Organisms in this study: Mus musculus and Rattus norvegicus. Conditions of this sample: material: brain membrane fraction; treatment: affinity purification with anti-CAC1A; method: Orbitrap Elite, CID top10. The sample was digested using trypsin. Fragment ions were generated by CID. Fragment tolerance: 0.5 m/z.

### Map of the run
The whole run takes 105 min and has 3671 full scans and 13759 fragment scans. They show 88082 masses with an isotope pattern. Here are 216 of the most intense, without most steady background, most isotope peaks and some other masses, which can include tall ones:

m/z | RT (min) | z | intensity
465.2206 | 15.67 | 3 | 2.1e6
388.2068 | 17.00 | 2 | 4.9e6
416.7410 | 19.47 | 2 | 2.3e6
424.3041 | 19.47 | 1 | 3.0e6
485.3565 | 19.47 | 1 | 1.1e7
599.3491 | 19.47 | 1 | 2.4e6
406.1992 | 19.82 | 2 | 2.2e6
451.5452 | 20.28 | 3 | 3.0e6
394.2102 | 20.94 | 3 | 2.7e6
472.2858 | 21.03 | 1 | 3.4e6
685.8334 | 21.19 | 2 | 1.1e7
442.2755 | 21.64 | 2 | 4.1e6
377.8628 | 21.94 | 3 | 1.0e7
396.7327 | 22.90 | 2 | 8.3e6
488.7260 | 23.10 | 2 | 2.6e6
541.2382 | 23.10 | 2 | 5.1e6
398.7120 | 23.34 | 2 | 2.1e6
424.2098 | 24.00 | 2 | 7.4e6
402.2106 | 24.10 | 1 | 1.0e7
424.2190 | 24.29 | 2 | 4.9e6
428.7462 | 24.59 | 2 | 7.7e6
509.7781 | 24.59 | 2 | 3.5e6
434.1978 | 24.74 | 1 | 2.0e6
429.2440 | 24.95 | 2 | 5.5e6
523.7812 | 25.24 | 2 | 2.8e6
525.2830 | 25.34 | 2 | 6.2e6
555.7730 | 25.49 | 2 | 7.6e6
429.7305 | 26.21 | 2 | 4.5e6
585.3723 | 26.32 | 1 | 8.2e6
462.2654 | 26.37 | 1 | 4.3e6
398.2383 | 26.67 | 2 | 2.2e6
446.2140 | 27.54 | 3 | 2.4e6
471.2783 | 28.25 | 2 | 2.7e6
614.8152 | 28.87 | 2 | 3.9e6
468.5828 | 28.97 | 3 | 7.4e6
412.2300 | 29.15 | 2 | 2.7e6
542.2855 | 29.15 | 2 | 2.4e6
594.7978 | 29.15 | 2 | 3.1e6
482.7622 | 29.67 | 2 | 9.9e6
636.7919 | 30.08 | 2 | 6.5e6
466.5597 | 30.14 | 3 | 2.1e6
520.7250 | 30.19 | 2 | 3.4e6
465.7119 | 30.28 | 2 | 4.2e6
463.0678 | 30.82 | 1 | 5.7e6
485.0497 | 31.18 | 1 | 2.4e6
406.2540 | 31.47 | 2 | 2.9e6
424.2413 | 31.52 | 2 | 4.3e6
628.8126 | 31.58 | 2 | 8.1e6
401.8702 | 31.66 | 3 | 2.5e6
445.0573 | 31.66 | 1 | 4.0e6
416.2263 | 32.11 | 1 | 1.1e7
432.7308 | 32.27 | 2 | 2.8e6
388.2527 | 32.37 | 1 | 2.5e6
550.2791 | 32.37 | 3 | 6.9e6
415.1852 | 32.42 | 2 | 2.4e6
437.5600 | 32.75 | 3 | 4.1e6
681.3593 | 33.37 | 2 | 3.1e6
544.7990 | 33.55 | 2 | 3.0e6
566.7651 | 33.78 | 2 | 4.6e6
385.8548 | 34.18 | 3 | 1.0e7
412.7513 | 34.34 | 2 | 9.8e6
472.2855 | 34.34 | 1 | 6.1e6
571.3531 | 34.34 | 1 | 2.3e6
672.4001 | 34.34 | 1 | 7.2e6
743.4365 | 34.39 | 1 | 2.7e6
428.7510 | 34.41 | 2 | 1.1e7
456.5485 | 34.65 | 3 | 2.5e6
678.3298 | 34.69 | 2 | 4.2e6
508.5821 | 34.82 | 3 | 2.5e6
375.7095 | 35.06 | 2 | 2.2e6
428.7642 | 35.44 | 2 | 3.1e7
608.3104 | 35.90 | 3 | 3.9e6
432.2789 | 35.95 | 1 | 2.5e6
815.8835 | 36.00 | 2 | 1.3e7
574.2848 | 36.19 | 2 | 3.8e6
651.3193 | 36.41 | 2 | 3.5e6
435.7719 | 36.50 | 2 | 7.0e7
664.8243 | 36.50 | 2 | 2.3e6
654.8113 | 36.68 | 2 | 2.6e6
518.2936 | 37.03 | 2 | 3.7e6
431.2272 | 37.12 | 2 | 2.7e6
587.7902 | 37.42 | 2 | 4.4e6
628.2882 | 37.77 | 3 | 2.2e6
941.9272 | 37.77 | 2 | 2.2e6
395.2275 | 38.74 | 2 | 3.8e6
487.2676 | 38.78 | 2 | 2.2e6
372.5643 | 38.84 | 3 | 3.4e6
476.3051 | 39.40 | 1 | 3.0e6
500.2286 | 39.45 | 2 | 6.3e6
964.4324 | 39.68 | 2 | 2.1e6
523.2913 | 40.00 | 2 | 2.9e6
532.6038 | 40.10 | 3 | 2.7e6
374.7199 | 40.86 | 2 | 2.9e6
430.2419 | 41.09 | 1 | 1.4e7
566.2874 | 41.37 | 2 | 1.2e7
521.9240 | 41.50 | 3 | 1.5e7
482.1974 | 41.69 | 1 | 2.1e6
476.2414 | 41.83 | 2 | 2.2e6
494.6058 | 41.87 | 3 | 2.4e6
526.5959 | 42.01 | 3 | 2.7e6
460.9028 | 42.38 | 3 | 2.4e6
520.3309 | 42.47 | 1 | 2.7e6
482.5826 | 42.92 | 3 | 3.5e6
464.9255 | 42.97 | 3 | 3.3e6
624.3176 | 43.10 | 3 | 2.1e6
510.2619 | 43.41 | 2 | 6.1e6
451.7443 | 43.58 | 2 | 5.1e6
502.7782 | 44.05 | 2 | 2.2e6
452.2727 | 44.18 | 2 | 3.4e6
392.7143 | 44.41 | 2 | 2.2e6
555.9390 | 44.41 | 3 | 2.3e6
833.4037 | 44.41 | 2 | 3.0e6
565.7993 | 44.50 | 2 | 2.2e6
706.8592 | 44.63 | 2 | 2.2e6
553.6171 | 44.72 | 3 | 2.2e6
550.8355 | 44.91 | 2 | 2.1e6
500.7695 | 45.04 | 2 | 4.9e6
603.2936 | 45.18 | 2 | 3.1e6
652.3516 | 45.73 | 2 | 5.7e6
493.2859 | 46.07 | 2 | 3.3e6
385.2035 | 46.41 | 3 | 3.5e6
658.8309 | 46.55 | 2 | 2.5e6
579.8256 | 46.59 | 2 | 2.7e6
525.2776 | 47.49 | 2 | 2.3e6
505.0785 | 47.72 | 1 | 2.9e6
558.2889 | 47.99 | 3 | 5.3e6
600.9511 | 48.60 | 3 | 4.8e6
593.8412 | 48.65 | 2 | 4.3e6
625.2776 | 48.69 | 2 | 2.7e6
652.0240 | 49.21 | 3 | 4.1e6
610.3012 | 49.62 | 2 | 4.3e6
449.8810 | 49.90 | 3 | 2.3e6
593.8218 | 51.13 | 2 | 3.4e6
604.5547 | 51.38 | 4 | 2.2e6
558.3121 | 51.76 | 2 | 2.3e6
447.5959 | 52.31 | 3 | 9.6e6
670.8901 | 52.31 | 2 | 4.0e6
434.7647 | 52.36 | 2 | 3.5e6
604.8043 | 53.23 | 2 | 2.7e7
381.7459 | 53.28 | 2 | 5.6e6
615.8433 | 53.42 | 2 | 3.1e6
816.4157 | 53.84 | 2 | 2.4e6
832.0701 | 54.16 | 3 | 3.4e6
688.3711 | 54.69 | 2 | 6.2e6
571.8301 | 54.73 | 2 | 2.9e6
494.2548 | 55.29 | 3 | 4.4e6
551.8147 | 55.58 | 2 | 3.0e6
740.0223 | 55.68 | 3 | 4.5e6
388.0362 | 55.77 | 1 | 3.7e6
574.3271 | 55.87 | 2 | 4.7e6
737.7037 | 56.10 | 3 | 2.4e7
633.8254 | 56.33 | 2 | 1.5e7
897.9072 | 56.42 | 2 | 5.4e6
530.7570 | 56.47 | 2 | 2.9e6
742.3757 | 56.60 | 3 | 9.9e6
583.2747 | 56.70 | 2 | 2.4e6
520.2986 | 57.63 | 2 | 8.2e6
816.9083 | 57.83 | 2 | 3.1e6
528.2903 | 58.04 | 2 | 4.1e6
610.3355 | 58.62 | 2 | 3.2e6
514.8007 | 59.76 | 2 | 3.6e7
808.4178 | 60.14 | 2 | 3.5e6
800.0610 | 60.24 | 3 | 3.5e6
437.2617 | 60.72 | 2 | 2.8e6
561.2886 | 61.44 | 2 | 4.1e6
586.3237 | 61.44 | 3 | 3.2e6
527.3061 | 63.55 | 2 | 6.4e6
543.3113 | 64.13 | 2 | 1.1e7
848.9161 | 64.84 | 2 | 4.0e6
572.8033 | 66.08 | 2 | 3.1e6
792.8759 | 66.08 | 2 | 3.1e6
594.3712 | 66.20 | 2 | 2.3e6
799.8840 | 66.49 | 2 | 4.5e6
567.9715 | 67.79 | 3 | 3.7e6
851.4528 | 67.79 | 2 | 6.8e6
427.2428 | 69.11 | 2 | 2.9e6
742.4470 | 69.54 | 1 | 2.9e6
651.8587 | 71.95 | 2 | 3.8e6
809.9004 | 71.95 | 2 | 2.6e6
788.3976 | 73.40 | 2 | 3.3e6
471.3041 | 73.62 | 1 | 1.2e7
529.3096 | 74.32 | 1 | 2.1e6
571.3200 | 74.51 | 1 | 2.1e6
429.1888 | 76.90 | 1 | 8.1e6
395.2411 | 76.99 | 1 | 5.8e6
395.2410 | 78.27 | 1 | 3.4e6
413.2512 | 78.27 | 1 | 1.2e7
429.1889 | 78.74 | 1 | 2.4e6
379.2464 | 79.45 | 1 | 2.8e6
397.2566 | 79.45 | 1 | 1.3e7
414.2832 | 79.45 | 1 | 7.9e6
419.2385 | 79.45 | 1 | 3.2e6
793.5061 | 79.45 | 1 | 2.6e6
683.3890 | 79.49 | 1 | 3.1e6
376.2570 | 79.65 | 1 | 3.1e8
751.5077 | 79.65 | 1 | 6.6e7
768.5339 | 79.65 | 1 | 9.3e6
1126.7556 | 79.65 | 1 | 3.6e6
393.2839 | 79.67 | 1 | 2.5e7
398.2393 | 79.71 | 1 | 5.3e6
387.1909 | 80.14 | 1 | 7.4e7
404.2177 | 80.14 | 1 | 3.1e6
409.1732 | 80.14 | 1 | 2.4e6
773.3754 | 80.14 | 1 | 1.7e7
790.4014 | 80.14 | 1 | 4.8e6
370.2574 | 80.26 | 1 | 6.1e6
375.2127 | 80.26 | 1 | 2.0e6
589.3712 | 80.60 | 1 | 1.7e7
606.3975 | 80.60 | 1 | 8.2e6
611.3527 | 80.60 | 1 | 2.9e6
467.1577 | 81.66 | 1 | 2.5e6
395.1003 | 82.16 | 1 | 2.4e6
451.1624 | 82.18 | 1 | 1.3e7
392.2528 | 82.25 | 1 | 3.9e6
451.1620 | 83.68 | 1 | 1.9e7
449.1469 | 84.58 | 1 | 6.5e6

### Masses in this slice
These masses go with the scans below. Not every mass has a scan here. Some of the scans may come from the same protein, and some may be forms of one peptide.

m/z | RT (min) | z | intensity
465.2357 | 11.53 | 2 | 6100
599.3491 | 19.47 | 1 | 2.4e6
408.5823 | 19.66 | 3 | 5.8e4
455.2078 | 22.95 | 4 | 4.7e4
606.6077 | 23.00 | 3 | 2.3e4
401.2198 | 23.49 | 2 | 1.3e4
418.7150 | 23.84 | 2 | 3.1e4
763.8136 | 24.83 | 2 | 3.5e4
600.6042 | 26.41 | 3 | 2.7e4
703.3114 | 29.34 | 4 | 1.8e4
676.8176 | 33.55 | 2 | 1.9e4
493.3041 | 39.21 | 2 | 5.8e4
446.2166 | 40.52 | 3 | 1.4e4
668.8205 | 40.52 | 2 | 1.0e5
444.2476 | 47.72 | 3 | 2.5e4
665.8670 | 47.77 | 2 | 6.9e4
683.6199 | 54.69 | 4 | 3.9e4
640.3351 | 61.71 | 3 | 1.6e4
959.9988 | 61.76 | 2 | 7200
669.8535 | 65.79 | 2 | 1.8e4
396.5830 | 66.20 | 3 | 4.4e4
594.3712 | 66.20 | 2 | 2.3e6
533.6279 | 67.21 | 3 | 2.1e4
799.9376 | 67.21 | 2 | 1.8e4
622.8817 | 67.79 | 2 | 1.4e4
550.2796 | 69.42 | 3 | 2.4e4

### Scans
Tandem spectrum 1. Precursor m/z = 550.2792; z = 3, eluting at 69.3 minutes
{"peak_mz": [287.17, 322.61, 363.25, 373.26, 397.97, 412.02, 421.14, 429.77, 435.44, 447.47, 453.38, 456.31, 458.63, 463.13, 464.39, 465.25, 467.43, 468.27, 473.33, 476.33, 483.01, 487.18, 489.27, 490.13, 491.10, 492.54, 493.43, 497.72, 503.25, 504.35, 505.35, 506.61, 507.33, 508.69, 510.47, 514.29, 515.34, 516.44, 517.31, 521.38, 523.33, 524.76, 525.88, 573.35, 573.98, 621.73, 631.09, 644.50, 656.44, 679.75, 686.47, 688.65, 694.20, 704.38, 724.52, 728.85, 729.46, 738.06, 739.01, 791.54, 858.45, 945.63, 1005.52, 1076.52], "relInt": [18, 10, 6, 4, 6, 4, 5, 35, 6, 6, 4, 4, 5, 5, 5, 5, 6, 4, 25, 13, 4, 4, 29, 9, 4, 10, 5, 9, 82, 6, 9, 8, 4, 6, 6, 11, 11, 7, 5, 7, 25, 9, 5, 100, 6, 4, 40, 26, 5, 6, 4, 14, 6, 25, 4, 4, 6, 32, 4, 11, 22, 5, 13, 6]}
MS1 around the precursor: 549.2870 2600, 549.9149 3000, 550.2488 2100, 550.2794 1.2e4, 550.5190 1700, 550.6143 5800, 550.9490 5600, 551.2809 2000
First choice: MC[Carbamidomethyl]PPGTTLM[Oxidation]LISRR 80%
Source protein: Proline rich, lacrimal 1 (Prol1, E9PYQ4, Mus musculus), if the peptide is right
Marked peaks:
373.26	b7²⁺
429.77	b8²⁺
503.25	b9²⁺ or y8²⁺
514.29	y4-NH3
573.35	y10-H2O²⁺
631.09	y11²⁺
644.50	y5
738.06	b13²⁺
791.54	y6
858.45	b8
1005.52	b9

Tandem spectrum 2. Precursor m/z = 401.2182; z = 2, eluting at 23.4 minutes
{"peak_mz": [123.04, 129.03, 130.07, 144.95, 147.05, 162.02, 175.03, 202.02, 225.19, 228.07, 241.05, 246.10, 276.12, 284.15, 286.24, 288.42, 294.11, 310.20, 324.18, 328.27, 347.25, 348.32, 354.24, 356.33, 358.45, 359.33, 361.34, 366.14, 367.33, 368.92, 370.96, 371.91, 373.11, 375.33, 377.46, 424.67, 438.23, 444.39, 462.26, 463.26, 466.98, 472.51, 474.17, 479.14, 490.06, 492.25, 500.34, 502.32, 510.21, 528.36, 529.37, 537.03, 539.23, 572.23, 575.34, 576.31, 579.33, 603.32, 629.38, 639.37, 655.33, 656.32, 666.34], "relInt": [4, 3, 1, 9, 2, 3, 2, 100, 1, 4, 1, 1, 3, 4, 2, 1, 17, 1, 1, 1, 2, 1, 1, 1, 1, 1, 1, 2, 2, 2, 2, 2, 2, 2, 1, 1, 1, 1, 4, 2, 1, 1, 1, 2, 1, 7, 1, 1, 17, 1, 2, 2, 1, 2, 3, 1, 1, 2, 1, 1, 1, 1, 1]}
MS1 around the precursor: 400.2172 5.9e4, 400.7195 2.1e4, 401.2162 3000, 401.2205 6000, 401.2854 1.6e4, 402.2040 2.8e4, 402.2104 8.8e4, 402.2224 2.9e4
First choice: GSGRAPTR 90%
Source protein: Putative divalent cation/proton antiporter TMEM165 (Tmem165, P52875, Mus musculus)
Marked peaks:
144.95	b2
202.02	b3
276.12	y2
373.11	y3

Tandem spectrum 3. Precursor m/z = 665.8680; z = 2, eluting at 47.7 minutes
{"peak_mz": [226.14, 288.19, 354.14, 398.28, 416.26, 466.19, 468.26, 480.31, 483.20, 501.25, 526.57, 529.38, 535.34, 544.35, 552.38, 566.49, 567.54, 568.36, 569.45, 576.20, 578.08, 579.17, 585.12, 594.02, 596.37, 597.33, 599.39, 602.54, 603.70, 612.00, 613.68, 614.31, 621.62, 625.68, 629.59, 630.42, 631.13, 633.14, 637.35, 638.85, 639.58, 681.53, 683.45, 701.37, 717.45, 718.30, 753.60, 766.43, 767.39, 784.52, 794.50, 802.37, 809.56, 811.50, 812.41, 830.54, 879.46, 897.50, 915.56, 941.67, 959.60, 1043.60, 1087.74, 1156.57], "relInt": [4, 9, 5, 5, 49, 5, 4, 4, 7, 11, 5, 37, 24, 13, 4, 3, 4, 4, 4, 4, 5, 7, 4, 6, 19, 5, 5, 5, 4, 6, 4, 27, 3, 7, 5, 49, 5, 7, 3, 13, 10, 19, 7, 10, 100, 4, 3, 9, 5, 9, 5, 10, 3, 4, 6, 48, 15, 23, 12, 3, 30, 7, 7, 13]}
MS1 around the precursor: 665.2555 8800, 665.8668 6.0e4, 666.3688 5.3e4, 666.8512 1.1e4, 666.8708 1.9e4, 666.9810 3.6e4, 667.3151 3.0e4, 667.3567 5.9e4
First choice: GSVQELSTIQIR 99%
Source protein: A-type voltage-gated potassium channel KCND2 (Kcnd2, Q9Z0V2, Mus musculus)
Marked peaks:
226.14	b3-H2O
288.19	y2
354.14	b4-H2O
398.28	y3-H2O
416.26	y3
480.31	y8²⁺
483.20	b5-H2O
501.25	b5
529.38	y4
535.34	y9-H2O²⁺
544.35	y9²⁺
594.02	y10²⁺
596.37	b6-H2O
614.31	b6
630.42	y5
637.35	y11²⁺
683.45	b7-H2O
701.37	b7
717.45	y6
718.30	y6 iso1
784.52	b8-H2O
802.37	b8
830.54	y7
897.50	b9-H2O
915.56	b9
959.60	y8
1043.60	b10
1087.74	y9
1156.57	b11

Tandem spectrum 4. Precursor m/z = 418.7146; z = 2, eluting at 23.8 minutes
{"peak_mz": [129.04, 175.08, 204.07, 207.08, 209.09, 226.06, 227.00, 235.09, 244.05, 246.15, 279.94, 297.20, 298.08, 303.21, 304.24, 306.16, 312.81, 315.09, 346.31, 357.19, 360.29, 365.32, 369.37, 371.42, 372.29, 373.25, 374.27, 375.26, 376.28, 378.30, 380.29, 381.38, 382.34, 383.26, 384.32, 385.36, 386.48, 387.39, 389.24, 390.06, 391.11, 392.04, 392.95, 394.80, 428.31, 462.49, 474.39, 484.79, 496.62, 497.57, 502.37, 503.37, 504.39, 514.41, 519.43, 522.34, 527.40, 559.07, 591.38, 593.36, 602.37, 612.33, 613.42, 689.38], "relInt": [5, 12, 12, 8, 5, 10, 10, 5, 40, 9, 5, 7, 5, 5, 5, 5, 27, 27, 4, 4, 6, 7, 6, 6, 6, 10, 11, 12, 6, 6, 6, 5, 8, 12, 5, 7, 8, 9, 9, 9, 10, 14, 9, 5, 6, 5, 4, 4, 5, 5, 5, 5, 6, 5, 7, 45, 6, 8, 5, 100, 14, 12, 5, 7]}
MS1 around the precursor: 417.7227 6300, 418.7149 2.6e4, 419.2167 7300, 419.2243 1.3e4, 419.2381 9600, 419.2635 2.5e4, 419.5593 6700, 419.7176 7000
First choice: DQALYAR 98%
Source protein: Pannexin-2 (Panx2, Q6IMP4, Mus musculus) (or a close relative)
Marked peaks:
175.08	y1
226.06	b2-H2O
227.00	b2-NH3
244.05	b2
246.15	y2
315.09	b3
391.11	y3-H2O
428.31	b4
522.34	y4
591.38	b5
593.36	y5

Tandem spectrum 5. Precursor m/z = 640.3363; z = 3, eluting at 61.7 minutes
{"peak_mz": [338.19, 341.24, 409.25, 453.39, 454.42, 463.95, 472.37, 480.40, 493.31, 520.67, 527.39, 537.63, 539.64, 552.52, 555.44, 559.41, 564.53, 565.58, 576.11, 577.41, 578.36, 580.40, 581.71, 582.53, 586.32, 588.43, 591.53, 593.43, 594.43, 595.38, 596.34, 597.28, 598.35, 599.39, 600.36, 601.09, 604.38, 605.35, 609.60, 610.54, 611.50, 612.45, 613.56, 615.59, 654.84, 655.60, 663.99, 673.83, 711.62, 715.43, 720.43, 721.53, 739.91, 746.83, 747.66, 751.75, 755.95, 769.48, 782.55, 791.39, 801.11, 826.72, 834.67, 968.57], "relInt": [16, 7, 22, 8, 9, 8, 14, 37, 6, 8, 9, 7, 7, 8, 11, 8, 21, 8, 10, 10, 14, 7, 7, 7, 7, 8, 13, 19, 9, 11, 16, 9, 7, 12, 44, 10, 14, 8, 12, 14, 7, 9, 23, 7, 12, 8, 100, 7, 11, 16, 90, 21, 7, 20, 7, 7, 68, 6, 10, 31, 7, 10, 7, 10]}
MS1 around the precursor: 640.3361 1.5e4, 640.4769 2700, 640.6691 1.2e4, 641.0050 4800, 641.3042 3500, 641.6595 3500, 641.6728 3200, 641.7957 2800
First choice: [Gln->pyro-Glu]-QLLAALAQSNHDTTPTVR 99%
Source protein: Pannexin-2 (Panx2, Q6IMP4, Mus musculus)
Marked peaks:
338.19	b3
409.25	b4
463.95	y8²⁺
472.37	y4
480.40	b5
520.67	y9²⁺
555.44	y10-H2O²⁺ or y5-H2O
564.53	y10²⁺
593.43	b6
594.43	b6 iso1
663.99	y12²⁺
673.83	b13²⁺
715.43	b14-H2O²⁺
720.43	y13²⁺
755.95	y14²⁺
791.39	y15²⁺

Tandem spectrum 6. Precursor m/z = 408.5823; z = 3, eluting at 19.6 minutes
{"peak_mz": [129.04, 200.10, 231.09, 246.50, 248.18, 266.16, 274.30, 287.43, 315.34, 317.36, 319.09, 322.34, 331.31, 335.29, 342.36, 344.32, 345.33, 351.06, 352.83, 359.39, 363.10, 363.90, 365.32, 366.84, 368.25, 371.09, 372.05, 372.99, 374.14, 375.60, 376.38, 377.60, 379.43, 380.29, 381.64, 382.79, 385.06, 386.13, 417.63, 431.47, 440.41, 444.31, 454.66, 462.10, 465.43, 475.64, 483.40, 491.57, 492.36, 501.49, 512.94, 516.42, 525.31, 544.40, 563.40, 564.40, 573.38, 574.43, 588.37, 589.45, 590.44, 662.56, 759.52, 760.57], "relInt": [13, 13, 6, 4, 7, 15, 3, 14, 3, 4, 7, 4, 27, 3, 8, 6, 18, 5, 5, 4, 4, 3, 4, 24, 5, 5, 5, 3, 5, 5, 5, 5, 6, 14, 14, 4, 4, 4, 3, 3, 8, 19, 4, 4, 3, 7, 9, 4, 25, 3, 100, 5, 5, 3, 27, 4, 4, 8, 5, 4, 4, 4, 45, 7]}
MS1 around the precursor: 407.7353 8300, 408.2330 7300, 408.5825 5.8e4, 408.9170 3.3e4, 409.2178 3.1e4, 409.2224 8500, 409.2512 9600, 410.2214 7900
First choice: AKHKPVAFAVR 99%
Source protein: Voltage-dependent L-type calcium channel subunit beta-3 (Cacnb3, P54285, Mus musculus)
Marked peaks:
200.10	b2
274.30	y2
331.31	b6²⁺
342.36	y9³⁺
345.33	y3
366.84	b7²⁺
380.29	y7²⁺
444.31	y8²⁺
465.43	b4
492.36	y4
512.94	y9²⁺
544.40	b5-H2O
563.40	y5
564.40	y5 iso1
759.52	y7
760.57	y7 iso1

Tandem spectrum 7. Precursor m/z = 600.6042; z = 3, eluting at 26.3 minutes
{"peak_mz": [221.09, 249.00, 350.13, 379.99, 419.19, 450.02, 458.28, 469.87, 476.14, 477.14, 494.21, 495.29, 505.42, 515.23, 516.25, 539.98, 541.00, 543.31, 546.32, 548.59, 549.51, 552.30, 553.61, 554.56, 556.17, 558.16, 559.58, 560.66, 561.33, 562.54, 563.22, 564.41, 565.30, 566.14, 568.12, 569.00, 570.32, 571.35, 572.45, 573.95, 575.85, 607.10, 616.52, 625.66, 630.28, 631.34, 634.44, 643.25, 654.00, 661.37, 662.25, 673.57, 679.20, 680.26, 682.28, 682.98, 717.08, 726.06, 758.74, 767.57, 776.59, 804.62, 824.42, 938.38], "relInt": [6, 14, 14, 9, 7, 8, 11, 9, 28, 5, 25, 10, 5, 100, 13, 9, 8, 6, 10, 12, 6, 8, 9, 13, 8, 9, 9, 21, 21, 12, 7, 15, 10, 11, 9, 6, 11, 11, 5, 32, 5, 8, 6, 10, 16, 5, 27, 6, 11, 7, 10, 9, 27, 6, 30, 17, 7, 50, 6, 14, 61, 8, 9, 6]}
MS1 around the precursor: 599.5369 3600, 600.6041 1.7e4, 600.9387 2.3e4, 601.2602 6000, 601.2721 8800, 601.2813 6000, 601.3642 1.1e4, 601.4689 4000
First choice: [Gln->pyro-Glu]-QHTSGLPSANGHDPQDR 99%
Source protein: Voltage-dependent L-type calcium channel subunit beta-3 (Cacnb3, P54285, Mus musculus)
Marked peaks:
221.09	a2
249.00	b2
350.13	b3
419.19	b4-H2O
469.87	y8²⁺
476.14	b5-H2O
494.21	b5
495.29	b5 iso1
505.42	y9²⁺
515.23	y4
516.25	y4 iso1
548.59	y10²⁺
630.28	y5
631.34	y5 iso1
634.44	b13-H2O²⁺
643.25	b13²⁺
654.00	y12²⁺
682.28	y13²⁺
726.06	y14²⁺
776.59	y15²⁺
824.42	y7
938.38	y8

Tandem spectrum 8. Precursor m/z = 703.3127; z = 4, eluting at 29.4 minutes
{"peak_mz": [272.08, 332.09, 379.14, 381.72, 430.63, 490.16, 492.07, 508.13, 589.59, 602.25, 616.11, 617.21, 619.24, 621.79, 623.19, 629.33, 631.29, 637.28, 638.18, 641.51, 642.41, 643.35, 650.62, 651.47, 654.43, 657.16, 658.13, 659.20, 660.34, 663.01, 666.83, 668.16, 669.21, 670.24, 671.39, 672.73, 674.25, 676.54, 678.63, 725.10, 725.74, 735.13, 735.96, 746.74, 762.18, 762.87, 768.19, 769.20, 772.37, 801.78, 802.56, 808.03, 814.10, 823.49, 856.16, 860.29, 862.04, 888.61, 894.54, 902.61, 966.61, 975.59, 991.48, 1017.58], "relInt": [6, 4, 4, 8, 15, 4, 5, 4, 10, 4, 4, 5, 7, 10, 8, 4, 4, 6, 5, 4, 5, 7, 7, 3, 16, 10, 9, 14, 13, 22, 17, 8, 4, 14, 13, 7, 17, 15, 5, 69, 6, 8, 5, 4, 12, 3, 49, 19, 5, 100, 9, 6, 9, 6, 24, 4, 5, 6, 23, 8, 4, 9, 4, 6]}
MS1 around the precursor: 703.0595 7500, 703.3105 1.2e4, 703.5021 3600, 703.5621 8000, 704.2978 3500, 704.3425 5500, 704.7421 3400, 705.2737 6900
First choice: GGPMGRGGYGGGGSGGGGRGGFPSGGGGGGGQQ[Deamidated]R at M+2 20%; or GGPMGRGGYGGGGSGGGGRGGFPSGGGGGGGQ[Deamidated]QR at M+2 20%; or GGPMGRGGYGGGGSGGGGRGGFPSGGGGGGGQQR at M+3 5%
Deamidation and a 13C precursor both add about 1 Da.
Source protein: RNA-binding protein FUS (Fus, P56959, Mus musculus), if the peptide is right
Marked peaks (first sequence):
670.24	b8
768.19	b30-H2O³⁺

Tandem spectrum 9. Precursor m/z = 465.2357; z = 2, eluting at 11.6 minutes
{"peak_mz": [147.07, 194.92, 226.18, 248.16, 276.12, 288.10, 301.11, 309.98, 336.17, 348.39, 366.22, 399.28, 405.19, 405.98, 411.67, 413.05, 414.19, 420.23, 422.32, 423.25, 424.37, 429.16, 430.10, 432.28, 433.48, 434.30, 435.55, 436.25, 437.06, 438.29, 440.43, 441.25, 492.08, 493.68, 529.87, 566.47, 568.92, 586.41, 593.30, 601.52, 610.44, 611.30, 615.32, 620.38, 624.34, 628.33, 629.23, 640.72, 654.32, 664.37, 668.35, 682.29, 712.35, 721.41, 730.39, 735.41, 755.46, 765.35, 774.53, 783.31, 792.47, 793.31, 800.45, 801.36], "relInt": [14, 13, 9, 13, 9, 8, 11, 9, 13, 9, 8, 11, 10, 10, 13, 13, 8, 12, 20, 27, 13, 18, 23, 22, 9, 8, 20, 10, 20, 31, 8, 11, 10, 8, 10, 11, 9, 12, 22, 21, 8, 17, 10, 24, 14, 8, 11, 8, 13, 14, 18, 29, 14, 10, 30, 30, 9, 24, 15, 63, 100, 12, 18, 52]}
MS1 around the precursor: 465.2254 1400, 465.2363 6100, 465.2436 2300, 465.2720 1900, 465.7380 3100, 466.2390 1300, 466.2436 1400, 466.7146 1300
First choice: HGDLSTATK 99%
Source protein: Actin-binding LIM protein 3 (Ablim3, Q69ZX8, Mus musculus)
Marked peaks:
147.07	y1
248.16	y2
405.19	b4-H2O
420.23	y4
423.25	b4
593.30	b6-H2O
611.30	b6
620.38	y6
664.37	b7-H2O
682.29	b7
735.41	y7
765.35	b8-H2O
783.31	b8
792.47	y8
793.31	y8 iso1

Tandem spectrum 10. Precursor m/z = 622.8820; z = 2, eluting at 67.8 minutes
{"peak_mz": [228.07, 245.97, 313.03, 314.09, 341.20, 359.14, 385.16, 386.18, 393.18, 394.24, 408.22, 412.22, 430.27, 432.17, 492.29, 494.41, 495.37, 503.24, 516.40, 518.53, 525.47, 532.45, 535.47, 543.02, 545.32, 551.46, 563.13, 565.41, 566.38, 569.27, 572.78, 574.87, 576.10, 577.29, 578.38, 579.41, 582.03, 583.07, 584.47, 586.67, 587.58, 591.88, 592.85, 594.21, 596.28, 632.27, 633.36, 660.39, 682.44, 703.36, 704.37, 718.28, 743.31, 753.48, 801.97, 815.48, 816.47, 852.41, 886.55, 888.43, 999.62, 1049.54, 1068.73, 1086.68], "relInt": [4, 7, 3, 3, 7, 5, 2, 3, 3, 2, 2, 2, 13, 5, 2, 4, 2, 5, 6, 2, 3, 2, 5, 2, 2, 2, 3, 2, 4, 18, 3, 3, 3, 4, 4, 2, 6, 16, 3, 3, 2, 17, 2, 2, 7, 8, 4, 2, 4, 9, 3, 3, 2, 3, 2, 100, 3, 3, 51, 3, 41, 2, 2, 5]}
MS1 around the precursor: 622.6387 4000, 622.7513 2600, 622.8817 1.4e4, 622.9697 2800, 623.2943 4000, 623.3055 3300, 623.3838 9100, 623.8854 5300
First choice: [Carbamidomethyl]-TSLAPIIVFVK 65%
Source protein: Voltage-dependent L-type calcium channel subunit beta-3 (Cacnb3, P54285, Mus musculus), if the peptide is right
Marked peaks:
341.20	b3-H2O
359.14	b3
393.18	y3
408.22	y7²⁺
412.22	b4-H2O
430.27	b4
492.29	y4
753.48	b7
815.48	y7
816.47	y7 iso1
852.41	b8
886.55	y8
999.62	y9
1068.73	y10-H2O
1086.68	y10

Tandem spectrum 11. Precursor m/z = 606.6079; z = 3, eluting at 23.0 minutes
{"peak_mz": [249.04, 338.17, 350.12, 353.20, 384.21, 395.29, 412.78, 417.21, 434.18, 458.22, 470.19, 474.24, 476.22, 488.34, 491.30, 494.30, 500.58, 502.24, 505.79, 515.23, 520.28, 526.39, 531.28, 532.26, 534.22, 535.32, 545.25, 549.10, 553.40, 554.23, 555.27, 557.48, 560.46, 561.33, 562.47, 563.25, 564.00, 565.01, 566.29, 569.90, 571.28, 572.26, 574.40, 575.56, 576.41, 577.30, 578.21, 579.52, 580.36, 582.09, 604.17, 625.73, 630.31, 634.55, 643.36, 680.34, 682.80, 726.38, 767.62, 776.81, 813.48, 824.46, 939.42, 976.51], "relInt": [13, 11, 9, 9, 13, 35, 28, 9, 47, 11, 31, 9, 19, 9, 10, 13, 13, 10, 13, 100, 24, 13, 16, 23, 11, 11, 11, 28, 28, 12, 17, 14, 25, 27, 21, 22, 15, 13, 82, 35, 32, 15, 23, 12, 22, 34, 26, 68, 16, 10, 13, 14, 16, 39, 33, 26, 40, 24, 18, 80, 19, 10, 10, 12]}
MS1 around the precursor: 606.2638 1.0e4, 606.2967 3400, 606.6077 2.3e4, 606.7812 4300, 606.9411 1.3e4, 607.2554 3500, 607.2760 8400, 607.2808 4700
Compared with scan 7, this peptide measures about 18.01 Da heavier. Shared peaks include scan 7's y4, y5, y7, y8²⁺, y9²⁺, y14²⁺ and y15²⁺.
First choice: QHTSGLPSAN[Deamidated]GHDPQDR 99%
Source protein: Voltage-dependent L-type calcium channel subunit beta-3 (Cacnb3, P54285, Mus musculus)
Marked peaks:
350.12	b3-NH3
470.19	y8²⁺
505.79	y9²⁺
515.23	y4
526.39	b11²⁺
630.31	y5
643.36	b13-H2O²⁺
682.80	y13²⁺
726.38	y14²⁺
776.81	y15²⁺
824.46	y7
939.42	y8

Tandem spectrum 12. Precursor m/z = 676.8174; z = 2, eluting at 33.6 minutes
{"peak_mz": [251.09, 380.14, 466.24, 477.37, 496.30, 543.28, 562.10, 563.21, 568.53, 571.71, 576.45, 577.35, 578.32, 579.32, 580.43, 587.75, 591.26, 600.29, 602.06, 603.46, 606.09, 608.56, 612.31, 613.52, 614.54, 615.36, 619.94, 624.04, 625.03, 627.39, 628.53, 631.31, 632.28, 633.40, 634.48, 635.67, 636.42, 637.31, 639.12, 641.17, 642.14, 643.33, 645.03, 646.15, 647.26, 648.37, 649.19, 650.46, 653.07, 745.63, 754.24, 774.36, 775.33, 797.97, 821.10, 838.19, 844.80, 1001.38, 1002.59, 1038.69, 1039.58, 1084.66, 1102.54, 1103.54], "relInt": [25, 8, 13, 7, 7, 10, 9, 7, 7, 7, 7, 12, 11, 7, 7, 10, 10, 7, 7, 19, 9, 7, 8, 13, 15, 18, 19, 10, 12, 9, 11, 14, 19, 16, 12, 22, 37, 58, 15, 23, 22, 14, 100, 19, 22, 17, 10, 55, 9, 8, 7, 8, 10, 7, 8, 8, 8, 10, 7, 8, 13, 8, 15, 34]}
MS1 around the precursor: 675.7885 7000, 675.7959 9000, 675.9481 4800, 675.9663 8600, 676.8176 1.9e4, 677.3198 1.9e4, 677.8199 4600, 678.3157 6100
First choice: HLTVQMM[Oxidation]AYDK 50%; or HLTVQM[Oxidation]MAYDK 40%
Too few site-determining ions to place the modification firmly.
Source protein: Voltage-dependent L-type calcium channel subunit beta-3 (Cacnb3, P54285, Mus musculus)
Marked peaks (first sequence):
251.09	b2
496.30	y4
608.56	y10²⁺
774.36	y6
1001.38	y8
1084.66	y9-H2O
1102.54	y9

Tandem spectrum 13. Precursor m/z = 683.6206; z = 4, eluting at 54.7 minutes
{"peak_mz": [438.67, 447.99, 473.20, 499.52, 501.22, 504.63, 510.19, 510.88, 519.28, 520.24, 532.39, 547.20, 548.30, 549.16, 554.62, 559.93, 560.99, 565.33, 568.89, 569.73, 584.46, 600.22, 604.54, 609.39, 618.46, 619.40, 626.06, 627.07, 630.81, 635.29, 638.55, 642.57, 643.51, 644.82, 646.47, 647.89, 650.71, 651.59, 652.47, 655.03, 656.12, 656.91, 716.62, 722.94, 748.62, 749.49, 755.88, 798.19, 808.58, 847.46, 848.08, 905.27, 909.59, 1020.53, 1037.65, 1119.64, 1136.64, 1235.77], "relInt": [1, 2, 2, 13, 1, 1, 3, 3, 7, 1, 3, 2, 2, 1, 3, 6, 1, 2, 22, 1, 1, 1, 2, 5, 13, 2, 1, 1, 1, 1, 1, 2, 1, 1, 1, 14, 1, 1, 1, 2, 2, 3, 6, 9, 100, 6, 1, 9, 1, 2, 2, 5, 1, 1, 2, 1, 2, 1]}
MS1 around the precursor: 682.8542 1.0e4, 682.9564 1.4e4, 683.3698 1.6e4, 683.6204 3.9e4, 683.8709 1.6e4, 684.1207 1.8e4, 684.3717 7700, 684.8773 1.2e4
First choice: QAEHVPPYDVVPSM[Oxidation]RPVVLVGPSLK at M+1 85%
Source protein: Voltage-dependent L-type calcium channel subunit beta-3 (Cacnb3, P54285, Mus musculus)
Marked peaks:
499.52	y14³⁺
519.28	b9²⁺
547.20	b5-H2O
568.89	b10²⁺
618.46	b11²⁺
722.94	y20³⁺
748.62	y14²⁺
798.19	y15²⁺
847.46	y16²⁺
905.27	y17²⁺
1037.65	b9
1136.64	b10

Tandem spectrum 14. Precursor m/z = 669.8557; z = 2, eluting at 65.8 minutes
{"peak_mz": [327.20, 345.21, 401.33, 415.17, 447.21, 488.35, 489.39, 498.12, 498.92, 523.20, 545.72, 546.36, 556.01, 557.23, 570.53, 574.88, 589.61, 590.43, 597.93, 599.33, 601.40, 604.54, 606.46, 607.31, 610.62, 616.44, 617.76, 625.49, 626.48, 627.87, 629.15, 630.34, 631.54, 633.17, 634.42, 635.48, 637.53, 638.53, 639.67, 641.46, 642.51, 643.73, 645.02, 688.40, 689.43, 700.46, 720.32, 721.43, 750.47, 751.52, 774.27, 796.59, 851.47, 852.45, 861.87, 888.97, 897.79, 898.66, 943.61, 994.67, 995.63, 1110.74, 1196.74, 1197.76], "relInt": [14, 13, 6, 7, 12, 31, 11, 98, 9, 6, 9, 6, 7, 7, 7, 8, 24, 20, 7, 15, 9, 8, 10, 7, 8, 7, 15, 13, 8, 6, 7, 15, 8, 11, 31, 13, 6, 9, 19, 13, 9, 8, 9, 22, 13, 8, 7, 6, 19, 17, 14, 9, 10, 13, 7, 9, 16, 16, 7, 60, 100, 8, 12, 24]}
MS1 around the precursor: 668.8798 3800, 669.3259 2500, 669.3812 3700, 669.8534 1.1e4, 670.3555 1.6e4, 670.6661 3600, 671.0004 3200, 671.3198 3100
First choice: AASDPFVYSLLR 99%
Source protein: G-protein coupled receptor 26 (Gpr26, Q8BZA7, Mus musculus)
Marked peaks:
327.20	b4-H2O
345.21	b4
401.33	y3
488.35	y4
489.39	y4 iso1
498.12	y8²⁺
546.36	y9-H2O²⁺
634.42	y11²⁺ or y5-NH3
688.40	b7
750.47	y6
851.47	b8
994.67	y8
1196.74	y10

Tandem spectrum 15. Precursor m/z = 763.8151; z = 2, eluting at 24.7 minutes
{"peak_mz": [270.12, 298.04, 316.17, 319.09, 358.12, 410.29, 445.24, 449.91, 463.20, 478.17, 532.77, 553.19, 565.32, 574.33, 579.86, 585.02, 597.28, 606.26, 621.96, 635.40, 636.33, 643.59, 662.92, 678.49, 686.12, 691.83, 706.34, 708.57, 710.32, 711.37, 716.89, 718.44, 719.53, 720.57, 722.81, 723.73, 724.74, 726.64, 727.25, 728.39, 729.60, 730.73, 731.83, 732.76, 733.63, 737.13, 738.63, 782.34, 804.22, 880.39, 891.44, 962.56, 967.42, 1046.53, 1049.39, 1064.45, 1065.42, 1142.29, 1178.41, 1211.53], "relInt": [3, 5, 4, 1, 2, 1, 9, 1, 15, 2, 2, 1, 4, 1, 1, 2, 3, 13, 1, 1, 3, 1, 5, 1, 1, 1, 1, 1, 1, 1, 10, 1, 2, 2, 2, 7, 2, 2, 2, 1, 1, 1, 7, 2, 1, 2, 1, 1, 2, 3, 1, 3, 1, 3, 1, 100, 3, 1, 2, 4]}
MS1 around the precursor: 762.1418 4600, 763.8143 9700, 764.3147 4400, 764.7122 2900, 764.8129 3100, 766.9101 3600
First choice: DSLM[Oxidation]PSDEASESSR 99%
Source protein: Voltage-dependent L-type calcium channel subunit beta-3 (Cacnb3, P54285, Mus musculus)
Marked peaks:
298.04	b3-H2O
316.17	b3
445.24	b4-H2O
463.20	b4
532.77	y10²⁺
565.32	y5
597.28	y11-H2O²⁺
606.26	y11²⁺
636.33	y6
662.92	y12²⁺
880.39	y8
962.56	b9
1046.53	y10-H2O
1064.45	y10
1065.42	y10 iso1
1211.53	y11

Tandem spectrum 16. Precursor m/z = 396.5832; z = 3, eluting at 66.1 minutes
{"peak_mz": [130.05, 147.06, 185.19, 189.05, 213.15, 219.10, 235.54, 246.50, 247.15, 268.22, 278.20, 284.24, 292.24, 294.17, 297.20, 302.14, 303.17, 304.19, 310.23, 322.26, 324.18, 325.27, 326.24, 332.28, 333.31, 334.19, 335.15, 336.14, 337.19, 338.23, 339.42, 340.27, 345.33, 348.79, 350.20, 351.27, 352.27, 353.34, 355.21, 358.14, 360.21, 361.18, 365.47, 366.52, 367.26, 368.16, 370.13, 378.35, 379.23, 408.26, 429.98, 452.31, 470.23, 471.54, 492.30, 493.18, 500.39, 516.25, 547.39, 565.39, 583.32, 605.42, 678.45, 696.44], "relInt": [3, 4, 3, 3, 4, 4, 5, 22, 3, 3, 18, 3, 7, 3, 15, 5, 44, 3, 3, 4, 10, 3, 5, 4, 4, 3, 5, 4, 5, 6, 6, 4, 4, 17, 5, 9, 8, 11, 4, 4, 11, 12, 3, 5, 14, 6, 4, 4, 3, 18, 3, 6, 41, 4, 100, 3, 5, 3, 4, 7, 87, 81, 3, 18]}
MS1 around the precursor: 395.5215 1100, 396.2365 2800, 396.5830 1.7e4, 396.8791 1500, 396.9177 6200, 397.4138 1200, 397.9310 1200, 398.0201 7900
First choice: TSLAPIIVFVK 99%
Source protein: Voltage-dependent L-type calcium channel subunit beta-3 (Cacnb3, P54285, Mus musculus)
Marked peaks:
147.06	y1
189.05	b2
302.14	b3
303.17	y5²⁺
348.79	b7²⁺
355.21	b4-H2O
360.21	y6²⁺
408.26	y7²⁺
470.23	b5
492.30	y4
493.18	y4 iso1
583.32	b6
605.42	y5
696.44	b7

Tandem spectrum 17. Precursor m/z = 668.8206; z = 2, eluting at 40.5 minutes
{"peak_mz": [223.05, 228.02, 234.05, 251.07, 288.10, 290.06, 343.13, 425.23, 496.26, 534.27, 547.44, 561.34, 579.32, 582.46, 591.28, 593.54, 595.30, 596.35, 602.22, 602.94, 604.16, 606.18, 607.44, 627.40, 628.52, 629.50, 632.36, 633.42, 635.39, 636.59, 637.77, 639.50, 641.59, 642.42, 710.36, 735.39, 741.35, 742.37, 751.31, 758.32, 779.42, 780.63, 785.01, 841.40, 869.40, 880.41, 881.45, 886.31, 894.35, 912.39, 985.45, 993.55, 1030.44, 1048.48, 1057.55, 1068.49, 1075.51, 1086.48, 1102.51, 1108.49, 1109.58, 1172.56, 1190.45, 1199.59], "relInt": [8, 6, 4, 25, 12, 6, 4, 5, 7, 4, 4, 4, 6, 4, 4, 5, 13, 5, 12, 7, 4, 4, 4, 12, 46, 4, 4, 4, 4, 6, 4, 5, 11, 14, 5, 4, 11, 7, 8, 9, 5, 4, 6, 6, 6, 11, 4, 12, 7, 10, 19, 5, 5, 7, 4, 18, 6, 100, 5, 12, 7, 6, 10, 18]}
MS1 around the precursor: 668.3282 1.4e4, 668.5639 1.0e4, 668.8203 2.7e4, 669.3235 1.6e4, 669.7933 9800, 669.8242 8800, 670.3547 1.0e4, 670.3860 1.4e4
First choice: HLTVQMMAYDK 99%
Source protein: Voltage-dependent L-type calcium channel subunit beta-3 (Cacnb3, P54285, Mus musculus)
Marked peaks:
223.05	a2
251.07	b2
425.23	y3
496.26	y4
561.34	b5-H2O
579.32	b5
627.40	y5
710.36	b6
741.35	y6-NH3
742.37	y6-NH3 iso1
758.32	y6
841.40	b7
869.40	y7-NH3
886.31	y7
894.35	b8-H2O
912.39	b8
985.45	y8
1057.55	b9-H2O
1068.49	y9-H2O
1075.51	b9
1086.48	y9
1172.56	b10-H2O
1190.45	b10
1199.59	y10

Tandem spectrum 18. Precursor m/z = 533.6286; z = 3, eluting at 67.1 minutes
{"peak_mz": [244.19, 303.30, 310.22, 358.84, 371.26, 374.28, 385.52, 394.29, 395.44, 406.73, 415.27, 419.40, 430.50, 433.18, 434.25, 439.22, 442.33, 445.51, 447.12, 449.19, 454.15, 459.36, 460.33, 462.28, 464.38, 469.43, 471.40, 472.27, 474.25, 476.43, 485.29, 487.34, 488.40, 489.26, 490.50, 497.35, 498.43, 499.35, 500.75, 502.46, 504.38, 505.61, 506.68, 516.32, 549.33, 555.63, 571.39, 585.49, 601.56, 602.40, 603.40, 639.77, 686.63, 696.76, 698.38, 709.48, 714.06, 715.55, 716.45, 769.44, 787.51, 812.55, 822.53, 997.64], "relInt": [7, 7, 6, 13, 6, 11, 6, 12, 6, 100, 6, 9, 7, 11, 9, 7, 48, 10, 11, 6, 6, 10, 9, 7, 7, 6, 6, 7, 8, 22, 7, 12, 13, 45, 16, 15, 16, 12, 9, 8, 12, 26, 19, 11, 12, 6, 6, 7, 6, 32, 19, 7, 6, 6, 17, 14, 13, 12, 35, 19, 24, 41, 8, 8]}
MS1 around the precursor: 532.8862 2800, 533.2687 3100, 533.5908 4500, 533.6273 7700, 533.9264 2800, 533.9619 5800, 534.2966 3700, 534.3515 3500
First choice: TATDTLIAPLLDAGAR 99%
Source protein: Pannexin-2 (Panx2, Q6IMP4, Mus musculus)
Marked peaks:
303.30	y3
371.26	b4-H2O
374.28	y4
394.29	b8²⁺
406.73	y8²⁺
442.33	y9²⁺
462.28	a5
471.40	y5-H2O
489.26	y5
555.63	y11²⁺
602.40	y6
698.38	b7-H2O or y7-NH3
714.06	y14²⁺
715.55	y7
716.45	b7
769.44	b8-H2O
787.51	b8
812.55	y8
997.64	b10

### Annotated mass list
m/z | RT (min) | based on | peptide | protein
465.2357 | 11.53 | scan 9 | HGDLSTATK | Ablim3
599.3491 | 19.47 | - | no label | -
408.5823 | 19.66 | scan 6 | AKHKPVAFAVR | Cacnb3
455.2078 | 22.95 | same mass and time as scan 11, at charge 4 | QHTSGLPSAN[Deamidated]GHDPQDR | Cacnb3
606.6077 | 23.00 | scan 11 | QHTSGLPSAN[Deamidated]GHDPQDR | Cacnb3
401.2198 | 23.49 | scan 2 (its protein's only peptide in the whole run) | GSGRAPTR | Tmem165 (rests on one peptide)
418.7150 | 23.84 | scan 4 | DQALYAR | Panx2 (or a close relative)
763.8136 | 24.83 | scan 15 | DSLM[Oxidation]PSDEASESSR | Cacnb3
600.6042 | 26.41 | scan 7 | [Gln->pyro-Glu]-QHTSGLPSANGHDPQDR | Cacnb3
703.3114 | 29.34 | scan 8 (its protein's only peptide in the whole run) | GGPMGRGGYGGGGSGGGGRGGFPSGGGGGGGQQ[Deamidated]R at M+2 (only a guess) | Fus, if the peptide is right (rests on one peptide)
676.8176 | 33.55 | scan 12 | HLTVQMM[Oxidation]AYDK (site uncertain) | Cacnb3
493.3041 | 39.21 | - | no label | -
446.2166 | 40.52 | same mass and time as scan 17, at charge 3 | HLTVQMMAYDK | Cacnb3
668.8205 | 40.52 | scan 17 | HLTVQMMAYDK | Cacnb3
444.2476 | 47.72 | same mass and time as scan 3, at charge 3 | GSVQELSTIQIR | Kcnd2
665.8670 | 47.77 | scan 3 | GSVQELSTIQIR | Kcnd2
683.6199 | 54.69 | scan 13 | QAEHVPPYDVVPSM[Oxidation]RPVVLVGPSLK at M+1 | Cacnb3
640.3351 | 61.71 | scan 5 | [Gln->pyro-Glu]-QLLAALAQSNHDTTPTVR | Panx2
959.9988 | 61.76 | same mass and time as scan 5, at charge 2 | [Gln->pyro-Glu]-QLLAALAQSNHDTTPTVR | Panx2
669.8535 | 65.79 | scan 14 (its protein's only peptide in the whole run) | AASDPFVYSLLR | Gpr26 (rests on one peptide)
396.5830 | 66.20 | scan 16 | TSLAPIIVFVK | Cacnb3
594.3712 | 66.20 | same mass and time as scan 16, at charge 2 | TSLAPIIVFVK | Cacnb3
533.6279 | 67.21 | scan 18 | TATDTLIAPLLDAGAR | Panx2
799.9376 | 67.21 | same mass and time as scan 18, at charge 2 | TATDTLIAPLLDAGAR | Panx2
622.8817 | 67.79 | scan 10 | [Carbamidomethyl]-TSLAPIIVFVK (uncertain) | Cacnb3, if the peptide is right
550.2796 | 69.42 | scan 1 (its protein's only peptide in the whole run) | MC[Carbamidomethyl]PPGTTLM[Oxidation]LISRR (uncertain) | Prol1, if the peptide is right (rests on one peptide)

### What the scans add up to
- Scans 4, 5 and 18: 3 peptides of Pannexin-2 (Panx2, Q6IMP4, Mus musculus). These scans cover residues 90-96, 382-399 and 468-483 of its 677 residues. 1 of the peptides could also come from a close relative.
- Scans 6, 7, 11, 12, 13, 15, 16 and 17: 6 peptides of Voltage-dependent L-type calcium channel subunit beta-3 (Cacnb3, P54285, Mus musculus). These scans cover residues 55-65, 164-188, 283-293, 314-324, 398-411 and 442-458 of its 484 residues. Scan 10 may belong here too.